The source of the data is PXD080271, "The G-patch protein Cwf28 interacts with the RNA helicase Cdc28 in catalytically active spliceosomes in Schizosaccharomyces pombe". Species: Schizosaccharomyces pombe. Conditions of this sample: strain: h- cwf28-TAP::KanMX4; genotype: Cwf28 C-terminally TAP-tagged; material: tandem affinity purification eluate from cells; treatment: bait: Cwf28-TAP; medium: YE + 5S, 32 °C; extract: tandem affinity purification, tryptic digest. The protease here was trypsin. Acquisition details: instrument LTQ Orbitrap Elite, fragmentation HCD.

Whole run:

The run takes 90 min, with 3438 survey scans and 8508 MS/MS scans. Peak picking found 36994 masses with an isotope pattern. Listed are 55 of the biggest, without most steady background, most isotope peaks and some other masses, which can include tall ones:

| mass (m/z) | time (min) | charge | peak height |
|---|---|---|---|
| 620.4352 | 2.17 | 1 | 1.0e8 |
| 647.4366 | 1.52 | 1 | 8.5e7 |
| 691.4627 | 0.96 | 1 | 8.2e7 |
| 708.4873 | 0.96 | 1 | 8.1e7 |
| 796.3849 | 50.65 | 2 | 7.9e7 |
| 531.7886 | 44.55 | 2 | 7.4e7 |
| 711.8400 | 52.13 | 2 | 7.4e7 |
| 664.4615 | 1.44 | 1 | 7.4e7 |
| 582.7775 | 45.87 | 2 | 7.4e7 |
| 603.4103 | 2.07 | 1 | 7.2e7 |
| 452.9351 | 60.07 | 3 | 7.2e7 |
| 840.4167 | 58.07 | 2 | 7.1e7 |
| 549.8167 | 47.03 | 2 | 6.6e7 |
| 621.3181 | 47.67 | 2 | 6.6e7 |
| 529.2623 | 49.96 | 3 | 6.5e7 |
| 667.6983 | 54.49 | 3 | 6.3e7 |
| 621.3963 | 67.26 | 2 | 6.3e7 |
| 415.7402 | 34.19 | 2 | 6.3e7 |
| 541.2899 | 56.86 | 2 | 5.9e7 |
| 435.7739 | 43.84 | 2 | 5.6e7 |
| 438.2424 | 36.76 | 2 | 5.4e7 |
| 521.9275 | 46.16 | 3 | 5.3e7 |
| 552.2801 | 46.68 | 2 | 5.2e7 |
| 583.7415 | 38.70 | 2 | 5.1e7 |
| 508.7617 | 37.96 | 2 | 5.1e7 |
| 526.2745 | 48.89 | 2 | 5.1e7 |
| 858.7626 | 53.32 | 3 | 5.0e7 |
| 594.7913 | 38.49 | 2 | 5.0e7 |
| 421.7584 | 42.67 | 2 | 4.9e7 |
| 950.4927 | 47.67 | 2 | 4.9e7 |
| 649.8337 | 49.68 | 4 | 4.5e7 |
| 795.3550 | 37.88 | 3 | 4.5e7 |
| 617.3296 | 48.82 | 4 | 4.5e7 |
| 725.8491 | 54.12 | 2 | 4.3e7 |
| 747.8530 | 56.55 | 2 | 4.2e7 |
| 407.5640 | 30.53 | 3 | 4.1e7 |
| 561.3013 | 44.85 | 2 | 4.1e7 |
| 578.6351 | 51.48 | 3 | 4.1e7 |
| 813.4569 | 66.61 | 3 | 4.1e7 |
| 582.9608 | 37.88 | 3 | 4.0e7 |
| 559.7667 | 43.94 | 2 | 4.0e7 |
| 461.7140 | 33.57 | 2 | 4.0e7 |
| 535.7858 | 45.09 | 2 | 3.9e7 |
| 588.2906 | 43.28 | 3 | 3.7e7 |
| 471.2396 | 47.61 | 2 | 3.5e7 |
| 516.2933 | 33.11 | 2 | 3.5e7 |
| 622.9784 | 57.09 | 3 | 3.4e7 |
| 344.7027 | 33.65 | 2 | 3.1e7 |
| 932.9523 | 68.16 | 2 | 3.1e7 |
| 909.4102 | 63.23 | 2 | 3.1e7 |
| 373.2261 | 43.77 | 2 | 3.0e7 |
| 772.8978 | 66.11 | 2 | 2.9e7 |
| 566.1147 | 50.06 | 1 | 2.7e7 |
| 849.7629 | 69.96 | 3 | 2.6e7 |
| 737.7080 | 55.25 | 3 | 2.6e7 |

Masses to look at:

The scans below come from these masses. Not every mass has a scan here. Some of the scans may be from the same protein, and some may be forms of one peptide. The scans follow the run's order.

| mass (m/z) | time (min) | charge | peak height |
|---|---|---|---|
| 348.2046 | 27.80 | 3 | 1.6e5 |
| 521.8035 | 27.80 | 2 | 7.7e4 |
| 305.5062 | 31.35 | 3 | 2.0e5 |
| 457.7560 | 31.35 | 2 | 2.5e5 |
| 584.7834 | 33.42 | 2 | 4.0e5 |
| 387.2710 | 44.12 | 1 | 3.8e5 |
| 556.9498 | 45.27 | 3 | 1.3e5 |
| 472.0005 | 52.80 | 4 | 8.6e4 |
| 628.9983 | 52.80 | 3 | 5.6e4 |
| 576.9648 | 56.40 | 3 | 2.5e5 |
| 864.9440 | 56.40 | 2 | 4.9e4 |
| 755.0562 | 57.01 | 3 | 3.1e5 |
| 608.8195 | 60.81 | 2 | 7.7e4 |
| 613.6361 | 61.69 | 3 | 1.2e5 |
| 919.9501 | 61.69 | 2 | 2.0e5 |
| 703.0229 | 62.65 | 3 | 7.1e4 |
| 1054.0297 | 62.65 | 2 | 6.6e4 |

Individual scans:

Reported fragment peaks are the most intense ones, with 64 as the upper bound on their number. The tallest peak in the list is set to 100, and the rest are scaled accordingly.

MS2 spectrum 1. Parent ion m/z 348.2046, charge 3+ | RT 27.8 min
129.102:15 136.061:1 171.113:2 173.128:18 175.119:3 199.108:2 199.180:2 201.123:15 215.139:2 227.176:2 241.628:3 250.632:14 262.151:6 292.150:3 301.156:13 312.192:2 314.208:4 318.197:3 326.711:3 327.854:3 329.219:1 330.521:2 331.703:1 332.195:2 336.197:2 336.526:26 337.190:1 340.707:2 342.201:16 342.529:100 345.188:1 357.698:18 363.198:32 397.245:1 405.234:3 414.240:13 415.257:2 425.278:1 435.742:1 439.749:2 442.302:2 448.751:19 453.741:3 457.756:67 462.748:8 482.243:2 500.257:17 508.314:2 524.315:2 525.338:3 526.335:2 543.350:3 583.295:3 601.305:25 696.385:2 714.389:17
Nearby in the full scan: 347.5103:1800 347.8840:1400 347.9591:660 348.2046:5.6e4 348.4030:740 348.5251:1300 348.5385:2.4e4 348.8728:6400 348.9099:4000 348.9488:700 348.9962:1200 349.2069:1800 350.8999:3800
Assignments: y1 +R = 175.119; y2 +S = 262.151; y3 +T = 363.198; y4 +H = 500.257; y4²⁺ = 250.632; y5 +T = 601.305; y5²⁺ = 301.156; y6 +L = 714.389; y6²⁺ = 357.698; y7²⁺ +L = 414.240; y8²⁺ +S = 457.756; b3 +KSL = 329.219; b4 +L = 442.302; b5 +T = 543.350; b6²⁺ +H = 340.707; y3-H2O = 345.188; y4-H2O = 482.243; y4-H2O²⁺ = 241.628; y5-H2O = 583.295; y5-H2O²⁺ = 292.150; y6-H2O = 696.385; y7-H2O²⁺ = 405.234; y8-H2O²⁺ = 448.751; b2-NH3 = 199.108; b3-NH3 = 312.192; b4-NH3 = 425.278; b5-H2O = 525.338; b6-H2O²⁺ = 331.703; b6-NH3²⁺ = 332.195; precursor-H2O³⁺ = 342.201; precursor-NH3³⁺ = 342.529; internal SL-CO = 173.128; internal LL-CO = 199.180; internal SL = 201.123; internal LT = 215.139; internal LL = 227.176; internal SLL = 314.208; internal SLLT = 415.257
Possible identities:
#1 KSLLTHTSR [very high, 99%]

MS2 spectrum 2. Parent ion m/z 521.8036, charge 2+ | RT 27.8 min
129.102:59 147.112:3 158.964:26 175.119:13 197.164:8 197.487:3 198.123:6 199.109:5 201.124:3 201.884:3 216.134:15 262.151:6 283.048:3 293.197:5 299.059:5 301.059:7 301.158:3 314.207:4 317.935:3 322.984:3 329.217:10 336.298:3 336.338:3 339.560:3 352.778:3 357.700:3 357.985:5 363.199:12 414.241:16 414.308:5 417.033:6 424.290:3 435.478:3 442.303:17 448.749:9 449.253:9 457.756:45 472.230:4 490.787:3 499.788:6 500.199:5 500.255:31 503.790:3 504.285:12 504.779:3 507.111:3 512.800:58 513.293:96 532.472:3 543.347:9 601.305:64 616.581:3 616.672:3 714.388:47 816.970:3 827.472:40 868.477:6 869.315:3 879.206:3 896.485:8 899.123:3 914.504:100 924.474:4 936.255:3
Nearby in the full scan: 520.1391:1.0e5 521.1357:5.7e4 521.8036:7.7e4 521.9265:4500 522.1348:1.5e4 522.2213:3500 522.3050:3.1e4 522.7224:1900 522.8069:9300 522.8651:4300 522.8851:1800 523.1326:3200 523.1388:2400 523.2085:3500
The same neutral mass as scan 1, in a different charge state and at about the same time. Recurring here: that scan's y3, y4, y5, y5²⁺, y6, y6²⁺, y7²⁺ and y8²⁺.
Assignments: y1 +R = 175.119; y2 +S = 262.151; y3 +T = 363.199; y4 +H = 500.255; y5 +T = 601.305; y5²⁺ = 301.158; y6 +L = 714.388; y6²⁺ = 357.700; y7 +L = 827.472; y7²⁺ = 414.241; y8 +S = 914.504; y8²⁺ = 457.756; b2 +KS = 216.134; b3 +L = 329.217; b4 +L = 442.303; b5 +T = 543.347; b8 +HTS = 868.477; y8-H2O = 896.485; y8-H2O²⁺ = 448.749; b2-H2O = 198.123; b2-NH3 = 199.109; b4-H2O = 424.290; a4 = 414.308; precursor-H2O²⁺ = 512.800; precursor-NH3²⁺ = 513.293; internal SL = 201.124; internal SLL = 314.207; y8-H2O²⁺ M+1 = 449.253
Possible identities:
#1 KSLLTHTSR [very high, 99%]

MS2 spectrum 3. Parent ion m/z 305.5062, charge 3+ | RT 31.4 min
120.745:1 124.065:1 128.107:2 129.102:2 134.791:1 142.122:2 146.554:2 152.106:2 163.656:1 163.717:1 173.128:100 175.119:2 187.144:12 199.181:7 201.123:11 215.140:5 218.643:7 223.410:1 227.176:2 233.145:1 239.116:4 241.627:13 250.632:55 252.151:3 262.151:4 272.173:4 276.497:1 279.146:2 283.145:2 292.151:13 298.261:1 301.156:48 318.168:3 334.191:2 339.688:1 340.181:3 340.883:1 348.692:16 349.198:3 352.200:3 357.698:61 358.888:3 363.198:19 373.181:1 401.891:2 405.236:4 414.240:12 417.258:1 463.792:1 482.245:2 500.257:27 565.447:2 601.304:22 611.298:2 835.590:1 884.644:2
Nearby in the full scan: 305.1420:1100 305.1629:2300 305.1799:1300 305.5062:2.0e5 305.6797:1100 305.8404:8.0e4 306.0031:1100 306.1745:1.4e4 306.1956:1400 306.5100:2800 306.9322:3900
Relative to scan 1, the neutral mass is about 128.10 Da lighter. Shared peaks include scan 1's y2, y3, y4, y4²⁺, y5, y5²⁺, y6²⁺ and y7²⁺. Moved by the same mass: scan 1's b3 to 201.123 (b2 here).
Assignments: y1 +R = 175.119; y2 +S = 262.151; y3 +T = 363.198; y4 +H = 500.257; y4²⁺ = 250.632; y5 +T = 601.304; y5²⁺ = 301.156; y6²⁺ +L = 357.698; y7²⁺ +L = 414.240; y7³⁺ = 276.497; b2 +SL = 201.123; y4-H2O = 482.245; y4-H2O²⁺ = 241.627; y5-H2O²⁺ = 292.151; y6-H2O²⁺ = 348.692; y7-H2O²⁺ = 405.236; a2 = 173.128; internal LT-CO = 187.144; internal LL-CO = 199.181; internal LT = 215.140; internal LL = 227.176; internal TH = 239.116; internal LTH = 352.200
Possible identities:
#1 SLLTHTSR [very high, 99%]

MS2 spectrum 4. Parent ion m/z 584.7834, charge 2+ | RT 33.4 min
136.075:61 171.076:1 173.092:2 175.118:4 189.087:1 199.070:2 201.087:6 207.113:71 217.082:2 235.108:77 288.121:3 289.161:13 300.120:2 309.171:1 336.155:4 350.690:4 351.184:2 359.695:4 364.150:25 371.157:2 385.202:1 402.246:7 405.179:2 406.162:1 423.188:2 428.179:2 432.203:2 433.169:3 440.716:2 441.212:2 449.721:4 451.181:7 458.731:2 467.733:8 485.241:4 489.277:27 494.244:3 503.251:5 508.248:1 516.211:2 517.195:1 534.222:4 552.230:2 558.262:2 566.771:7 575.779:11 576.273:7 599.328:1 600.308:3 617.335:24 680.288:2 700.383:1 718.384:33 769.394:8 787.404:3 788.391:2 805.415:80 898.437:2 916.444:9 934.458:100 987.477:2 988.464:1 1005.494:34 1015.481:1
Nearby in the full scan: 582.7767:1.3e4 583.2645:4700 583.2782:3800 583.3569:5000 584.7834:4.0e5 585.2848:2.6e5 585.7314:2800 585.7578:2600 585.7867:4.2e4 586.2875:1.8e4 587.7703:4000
Assignments: y1 +R = 175.118; y2 +N = 289.161; y3 +I = 402.246; y4 +S = 489.277; y5 +Q = 617.335; y5²⁺ = 309.171; y6 +T = 718.384; y6²⁺ = 359.695; y7 +S = 805.415; y8 +E = 934.458; y8²⁺ = 467.733; y9 +A = 1005.494; y9²⁺ = 503.251; b2 +YA = 235.108; b3 +E = 364.150; b4 +S = 451.181; b5 +T = 552.230; b6 +Q = 680.288; y5-H2O = 599.328; y5-NH3 = 600.308; y6-H2O²⁺ = 350.690; y6-NH3²⁺ = 351.184; y7-H2O = 787.404; y7-NH3 = 788.391; y8-H2O = 916.444; y8-H2O²⁺ = 458.731; y9-H2O = 987.477; y9-NH3 = 988.464; y9-H2O²⁺ = 494.244; b4-H2O = 433.169; b5-H2O = 534.222; a2 = 207.113; a3 = 336.155; a4 = 423.188; precursor-H2O²⁺ = 575.779; precursor-NH3²⁺ = 576.273; internal ST-H2O = 171.076; internal AE-CO = 173.092; internal ST = 189.087; internal ES-H2O = 199.070; internal AE = 201.087; internal ES = 217.082; internal AES = 288.121; immonium Y = 136.075
Possible identities:
#1 YAESTQSINR [very high, 99%]

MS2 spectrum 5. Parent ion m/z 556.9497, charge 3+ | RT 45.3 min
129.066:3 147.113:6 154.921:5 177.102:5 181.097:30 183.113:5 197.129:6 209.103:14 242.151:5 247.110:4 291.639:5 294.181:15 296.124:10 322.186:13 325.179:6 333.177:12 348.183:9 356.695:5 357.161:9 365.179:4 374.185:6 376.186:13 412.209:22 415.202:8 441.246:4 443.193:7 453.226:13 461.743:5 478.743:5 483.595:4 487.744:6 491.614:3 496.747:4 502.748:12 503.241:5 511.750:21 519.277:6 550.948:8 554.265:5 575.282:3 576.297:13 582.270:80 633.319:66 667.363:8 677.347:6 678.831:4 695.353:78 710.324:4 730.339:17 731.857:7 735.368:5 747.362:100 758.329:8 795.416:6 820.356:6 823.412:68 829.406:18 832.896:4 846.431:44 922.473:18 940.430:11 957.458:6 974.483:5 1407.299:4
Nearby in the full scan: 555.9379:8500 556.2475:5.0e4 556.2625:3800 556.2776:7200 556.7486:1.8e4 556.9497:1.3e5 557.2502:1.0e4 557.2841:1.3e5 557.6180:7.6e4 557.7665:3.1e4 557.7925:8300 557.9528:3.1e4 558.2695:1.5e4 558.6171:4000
Assignments: y1 +K = 147.113; y3 +AD = 333.177; y5 +SV = 519.277; y6 +G = 576.297; y7 +G = 633.319; y8 +N = 747.362; y8²⁺ = 374.185; y9 +V = 846.431; y10 +Q = 974.483; y10²⁺ = 487.744; b2 +AH = 209.103; b3 +L = 322.186; b4 +M = 453.226; b5 +E = 582.270; b5²⁺ = 291.639; b6 +I = 695.353; b6²⁺ = 348.183; b7 +Q = 823.412; b7²⁺ = 412.209; b8 +V = 922.473; b8²⁺ = 461.743; y8-NH3 = 730.339; y8-H2O²⁺ = 365.179; y9-NH3 = 829.406; y9-NH3²⁺ = 415.202; y10-NH3 = 957.458; y10-H2O²⁺ = 478.743; b6-H2O = 677.347; a6 = 667.363; a7 = 795.416; precursor-H2O³⁺ = 550.948; internal IQ = 242.151
Possible identities:
#1 AHLMEIQVNGGSVADK [very high, 99%]

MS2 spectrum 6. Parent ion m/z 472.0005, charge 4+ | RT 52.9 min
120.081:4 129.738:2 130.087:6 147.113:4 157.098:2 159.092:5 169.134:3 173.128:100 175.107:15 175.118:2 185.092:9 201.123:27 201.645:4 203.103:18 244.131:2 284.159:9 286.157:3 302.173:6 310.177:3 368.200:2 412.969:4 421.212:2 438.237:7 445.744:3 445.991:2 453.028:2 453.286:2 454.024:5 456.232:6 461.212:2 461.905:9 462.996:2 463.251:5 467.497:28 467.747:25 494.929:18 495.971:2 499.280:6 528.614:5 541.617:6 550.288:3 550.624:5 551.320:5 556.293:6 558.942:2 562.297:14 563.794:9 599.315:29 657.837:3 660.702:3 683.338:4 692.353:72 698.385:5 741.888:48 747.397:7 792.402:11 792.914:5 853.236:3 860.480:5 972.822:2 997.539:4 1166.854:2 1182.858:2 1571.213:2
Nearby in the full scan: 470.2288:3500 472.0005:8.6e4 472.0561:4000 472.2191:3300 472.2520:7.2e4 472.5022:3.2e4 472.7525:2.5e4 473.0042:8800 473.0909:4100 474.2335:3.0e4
Assignments: y1 +R = 175.118; y3²⁺ +VK = 201.645; y6 +SEE = 747.397; y7 +L = 860.480; y8 +H = 997.539; y8²⁺ = 499.280; y9²⁺ +E = 563.794; y10²⁺ +A = 599.315; y11²⁺ +W = 692.353; y11³⁺ = 461.905; y12²⁺ +V = 741.888; y12³⁺ = 494.929; y13²⁺ +T = 792.402; y13³⁺ = 528.614; y14³⁺ +T = 562.297; b2 +SL = 201.123; b3 +T = 302.173; y11-H2O²⁺ = 683.338; b3-H2O = 284.159; a2 = 173.128; precursor-H2O⁴⁺ = 467.497; precursor-NH3⁴⁺ = 467.747; internal TT-CO = 175.107; internal TT-H2O = 185.092; internal TT = 203.103; internal VW = 286.157; immonium W = 159.092
Possible identities:
#1 SLTTVWAEHLSEEVKR [very high, 99%]

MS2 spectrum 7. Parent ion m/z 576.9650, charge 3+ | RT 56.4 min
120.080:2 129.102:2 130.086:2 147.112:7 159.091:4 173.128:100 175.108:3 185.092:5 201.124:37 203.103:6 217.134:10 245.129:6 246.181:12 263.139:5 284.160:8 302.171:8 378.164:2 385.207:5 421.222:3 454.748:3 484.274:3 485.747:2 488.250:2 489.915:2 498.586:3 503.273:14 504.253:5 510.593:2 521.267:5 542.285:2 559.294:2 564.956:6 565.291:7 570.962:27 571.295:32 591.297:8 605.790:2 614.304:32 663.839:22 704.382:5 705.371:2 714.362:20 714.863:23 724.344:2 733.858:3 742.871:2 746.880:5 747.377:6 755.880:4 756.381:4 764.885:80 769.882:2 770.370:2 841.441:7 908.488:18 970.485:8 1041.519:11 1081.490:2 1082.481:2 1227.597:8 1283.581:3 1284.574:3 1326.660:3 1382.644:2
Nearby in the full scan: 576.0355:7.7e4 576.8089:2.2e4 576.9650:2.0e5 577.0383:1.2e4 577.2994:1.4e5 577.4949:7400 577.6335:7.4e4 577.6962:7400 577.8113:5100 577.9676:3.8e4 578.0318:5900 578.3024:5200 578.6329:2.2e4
Relative to scan 6, the neutral mass is about 156.10 Da lighter. Recurring here: that scan's b2 and b3. Shifted by that mass, divided by the ion's charge: scan 6's y6 to 591.297 (y5 here), y7 to 704.382 (y6 here), y8 to 841.441 (y7 here), y8²⁺ to 421.222 (y7²⁺ here), y9²⁺ to 485.747 (y8²⁺ here).
Assignments: y1 +K = 147.112; y2 +V = 246.181; y5 +SEE = 591.297; y6 +L = 704.382; y7 +H = 841.441; y7²⁺ = 421.222; y8 +E = 970.485; y8²⁺ = 485.747; y9 +A = 1041.519; y9²⁺ = 521.267; y10 +W = 1227.597; y10²⁺ = 614.304; y11 +V = 1326.660; y11²⁺ = 663.839; y12²⁺ +T = 714.362; y13²⁺ +T = 764.885; b2 +SL = 201.124; b3 +T = 302.171; y1-H2O = 129.102; y1-NH3 = 130.086; y10-NH3²⁺ = 605.790; y13-H2O²⁺ = 755.880; b3-H2O = 284.160; b4-H2O = 385.207; b5-H2O = 484.274; b9-H2O²⁺ = 504.253; a2 = 173.128; precursor-H2O³⁺ = 570.962; precursor-NH3³⁺ = 571.295; internal TT-CO = 175.108; internal TT-H2O = 185.092; internal TT = 203.103; internal TTVW = 488.250; immonium W = 159.091; y12²⁺ M+1 = 714.863; y13-H2O²⁺ M+1 = 756.381
Possible identities:
#1 SLTTVWAEHLSEEVK [very high, 99%]

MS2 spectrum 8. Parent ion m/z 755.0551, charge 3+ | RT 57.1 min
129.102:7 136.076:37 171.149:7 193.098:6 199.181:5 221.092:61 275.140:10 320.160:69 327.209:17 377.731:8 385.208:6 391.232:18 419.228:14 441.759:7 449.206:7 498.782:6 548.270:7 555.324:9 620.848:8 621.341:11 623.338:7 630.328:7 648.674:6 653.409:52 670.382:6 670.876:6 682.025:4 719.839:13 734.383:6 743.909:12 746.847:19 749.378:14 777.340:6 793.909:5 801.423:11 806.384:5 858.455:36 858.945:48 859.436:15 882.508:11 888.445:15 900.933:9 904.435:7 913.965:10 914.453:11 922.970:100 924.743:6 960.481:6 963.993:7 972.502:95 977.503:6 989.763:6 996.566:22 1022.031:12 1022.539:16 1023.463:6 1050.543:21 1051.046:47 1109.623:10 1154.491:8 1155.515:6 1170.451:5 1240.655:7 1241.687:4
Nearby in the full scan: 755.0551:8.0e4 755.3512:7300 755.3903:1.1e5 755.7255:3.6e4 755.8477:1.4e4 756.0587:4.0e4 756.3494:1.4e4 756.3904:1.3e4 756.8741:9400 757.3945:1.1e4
Assignments: y6 = 653.409; y6²⁺ = 327.209; y7²⁺ +T = 377.731; y9 +GA = 882.508; y9²⁺ = 441.759; y10 +N = 996.566; y10²⁺ = 498.782; y11 +L = 1109.623; y11²⁺ = 555.324; y12²⁺ +M = 620.848; y13²⁺ +V = 670.382; y14²⁺ +F = 743.909; y15²⁺ +D = 801.423; y16²⁺ +N = 858.455; y17²⁺ +E = 922.970; y18²⁺ +V = 972.502; y18³⁺ = 648.674; y19²⁺ +V = 1022.031; y20²⁺ +G = 1050.543; b2 +YG = 221.092; b3 +V = 320.160; b4 +V = 419.228; b5 +E = 548.270; b7 +ND = 777.340; b9 +FV = 1023.463; y17-H2O²⁺ = 913.965; y17-NH3²⁺ = 914.453; y18-NH3²⁺ = 963.993; a2 = 193.098; a4 = 391.232; precursor-NH3³⁺ = 749.378; internal GVVE = 385.208; immonium Y = 136.076; y19²⁺ M+1 = 1022.539; y20²⁺ M+1 = 1051.046
Possible identities:
#1 YGVVENDFVMLNGATPGPVKR [very high, 99%]

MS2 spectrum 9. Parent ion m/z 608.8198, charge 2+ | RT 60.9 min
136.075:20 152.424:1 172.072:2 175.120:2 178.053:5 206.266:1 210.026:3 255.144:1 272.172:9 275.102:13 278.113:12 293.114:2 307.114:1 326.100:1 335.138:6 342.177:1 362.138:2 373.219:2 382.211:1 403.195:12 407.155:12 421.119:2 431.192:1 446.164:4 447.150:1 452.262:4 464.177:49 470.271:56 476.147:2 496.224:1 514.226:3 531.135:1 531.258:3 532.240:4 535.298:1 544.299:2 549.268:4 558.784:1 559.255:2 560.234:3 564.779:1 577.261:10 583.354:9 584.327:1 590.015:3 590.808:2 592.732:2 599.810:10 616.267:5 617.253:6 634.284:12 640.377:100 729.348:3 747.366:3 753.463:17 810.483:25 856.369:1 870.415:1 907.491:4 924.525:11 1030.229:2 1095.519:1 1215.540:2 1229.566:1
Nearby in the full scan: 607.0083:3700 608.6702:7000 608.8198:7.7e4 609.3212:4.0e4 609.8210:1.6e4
Assignments: y1 +R = 175.120; y2 +P = 272.172; y3 +T = 373.219; y4 +P = 470.271; y5 +L = 583.354; y6 +G = 640.377; y7 +I = 753.463; y8 +G = 810.483; y9 +N = 924.525; y10²⁺ +Y = 544.299; b2 +[+42.0106]-SY = 293.114; b3 +N = 407.155; b4 +G = 464.177; b5 +I = 577.261; b6 +G = 634.284; b7 +L = 747.366; y2-NH3 = 255.144; y4-H2O = 452.262; y9-NH3 = 907.491; y10-H2O²⁺ = 535.298; b2-H2O = 275.102; b4-H2O = 446.164; b4-NH3 = 447.150; b5-H2O = 559.255; b5-NH3 = 560.234; b6-H2O = 616.267; b6-NH3 = 617.253; a5 = 549.268; precursor-H2O²⁺ = 599.810; internal NG = 172.072; internal YN = 278.113; internal YNG = 335.138; internal NGIG = 342.177; immonium Y = 136.075
Possible identities:
#1 [+42.0106]-SYNGIGLPTPR [very high, 99%]

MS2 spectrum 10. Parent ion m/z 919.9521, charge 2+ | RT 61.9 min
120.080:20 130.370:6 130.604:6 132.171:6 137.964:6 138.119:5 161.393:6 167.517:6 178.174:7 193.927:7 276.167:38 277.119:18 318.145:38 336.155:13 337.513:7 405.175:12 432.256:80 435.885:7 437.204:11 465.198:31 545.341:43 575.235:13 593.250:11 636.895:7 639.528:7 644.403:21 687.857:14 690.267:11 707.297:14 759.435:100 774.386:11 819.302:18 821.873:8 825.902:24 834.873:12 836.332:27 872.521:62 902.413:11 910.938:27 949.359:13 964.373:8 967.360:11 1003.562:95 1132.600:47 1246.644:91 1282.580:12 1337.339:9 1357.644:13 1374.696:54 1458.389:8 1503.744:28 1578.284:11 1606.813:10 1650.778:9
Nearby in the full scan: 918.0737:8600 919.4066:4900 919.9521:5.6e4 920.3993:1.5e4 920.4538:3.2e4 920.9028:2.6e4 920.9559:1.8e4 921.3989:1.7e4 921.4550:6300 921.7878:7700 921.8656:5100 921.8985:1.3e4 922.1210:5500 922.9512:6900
Assignments: y2 +TR = 276.167; y4 +GV = 432.256; y5 +I = 545.341; y6 +V = 644.403; y7 +D = 759.435; y8 +I = 872.521; y9 +M = 1003.562; y10 +E = 1132.600; y11 +N = 1246.644; y12 +Q = 1374.696; y12²⁺ = 687.857; y13 +E = 1503.744; y14²⁺ +F = 825.902; b3 +STF = 336.155; b4 +E = 465.198; b5 +Q = 593.250; b6 +N = 707.297; b7 +E = 836.332; b3-H2O = 318.145; b6-NH3 = 690.267; b8-H2O = 949.359; a4 = 437.204; precursor-H2O²⁺ = 910.938; internal FE = 277.119; internal FEQ = 405.175; immonium F = 120.080
Possible identities:
#1 STFEQNEMIDVIGVTR [very high, 99%]

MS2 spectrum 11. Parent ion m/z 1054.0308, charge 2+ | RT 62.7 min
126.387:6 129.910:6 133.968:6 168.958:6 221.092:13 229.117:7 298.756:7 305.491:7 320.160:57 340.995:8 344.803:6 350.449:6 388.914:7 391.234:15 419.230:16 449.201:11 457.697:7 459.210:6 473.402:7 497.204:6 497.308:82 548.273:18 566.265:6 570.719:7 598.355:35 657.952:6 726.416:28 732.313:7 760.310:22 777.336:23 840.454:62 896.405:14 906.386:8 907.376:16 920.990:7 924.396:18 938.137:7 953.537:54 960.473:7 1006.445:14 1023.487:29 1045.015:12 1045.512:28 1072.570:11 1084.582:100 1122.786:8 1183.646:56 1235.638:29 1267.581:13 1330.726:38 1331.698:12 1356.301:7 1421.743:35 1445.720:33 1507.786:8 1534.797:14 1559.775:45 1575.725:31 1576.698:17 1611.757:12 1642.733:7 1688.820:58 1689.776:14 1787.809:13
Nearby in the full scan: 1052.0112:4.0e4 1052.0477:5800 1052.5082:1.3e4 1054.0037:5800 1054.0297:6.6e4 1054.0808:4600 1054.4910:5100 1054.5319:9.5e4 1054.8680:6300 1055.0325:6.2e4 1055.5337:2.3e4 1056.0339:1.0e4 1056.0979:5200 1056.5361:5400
Relative to scan 8, this peptide measures about 156.10 Da lighter. Recurring here: scan 8's b2, b3, b4, b5 and b7. Moved by the same mass: scan 8's y6 to 497.308 (y5 here), y9 to 726.416 (y8 here), y10 to 840.454 (y9 here), y11 to 953.537 (y10 here).
Assignments: y5 = 497.308; y6 +T = 598.355; y8 +GA = 726.416; y9 +N = 840.454; y10 +L = 953.537; y11 +M = 1084.582; y12 +V = 1183.646; y13 +F = 1330.726; y14 +D = 1445.720; y15 +N = 1559.775; y16 +E = 1688.820; b2 +YG = 221.092; b3 +V = 320.160; b4 +V = 419.230; b5 +E = 548.273; b7 +ND = 777.336; b8 +F = 924.396; b9 +V = 1023.487; b11 +ML = 1267.581; b7-NH3 = 760.310; b8-H2O = 906.386; b8-NH3 = 907.376; b9-NH3 = 1006.445; b16-H2O = 1689.776; a4 = 391.234; precursor-H2O²⁺ = 1045.015; precursor-NH3²⁺ = 1045.512; internal VE = 229.117
Possible identities:
#1 YGVVENDFVMLNGATPGPVK [very high, 99%]

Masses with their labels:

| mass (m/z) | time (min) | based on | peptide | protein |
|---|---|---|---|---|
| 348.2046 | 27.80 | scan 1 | KSLLTHTSR | rpl301 (or a close relative) |
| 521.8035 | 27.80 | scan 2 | KSLLTHTSR | rpl301 (or a close relative) |
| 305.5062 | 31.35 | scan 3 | SLLTHTSR | rpl301 (or a close relative) |
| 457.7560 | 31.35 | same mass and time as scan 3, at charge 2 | SLLTHTSR | rpl301 (or a close relative) |
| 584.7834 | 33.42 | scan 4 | YAESTQSINR | rpl301 (or a close relative) |
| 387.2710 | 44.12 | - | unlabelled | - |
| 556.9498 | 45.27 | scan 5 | AHLMEIQVNGGSVADK | rpl301 (or a close relative) |
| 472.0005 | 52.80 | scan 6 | SLTTVWAEHLSEEVKR | rpl301 (or a close relative) |
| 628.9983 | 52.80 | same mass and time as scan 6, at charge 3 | SLTTVWAEHLSEEVKR | rpl301 (or a close relative) |
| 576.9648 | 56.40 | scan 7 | SLTTVWAEHLSEEVK | rpl301 (or a close relative) |
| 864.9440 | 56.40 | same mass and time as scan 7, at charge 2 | SLTTVWAEHLSEEVK | rpl301 (or a close relative) |
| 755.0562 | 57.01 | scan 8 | YGVVENDFVMLNGATPGPVKR | rpl301 (or a close relative) |
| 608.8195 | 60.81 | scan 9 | [+42.0106]-SYNGIGLPTPR | cwf21 |
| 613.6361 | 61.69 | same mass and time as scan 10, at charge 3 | STFEQNEMIDVIGVTR | rpl301 (or a close relative) |
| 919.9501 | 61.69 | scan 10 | STFEQNEMIDVIGVTR | rpl301 (or a close relative) |
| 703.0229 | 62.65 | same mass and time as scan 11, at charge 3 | YGVVENDFVMLNGATPGPVK | rpl301 (or a close relative) |
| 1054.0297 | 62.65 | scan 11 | YGVVENDFVMLNGATPGPVK | rpl301 (or a close relative) |

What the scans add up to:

- Scans 1, 2, 3, 4, 5, 6, 7, 8, 10 and 11: 9 peptides of Large ribosomal subunit protein uL3A (rpl301, P40372). These scans cover residues 101-116, 137-146, 176-191, 207-222, 314-334 and 340-348 of its 388 residues. Each could also come from a close relative.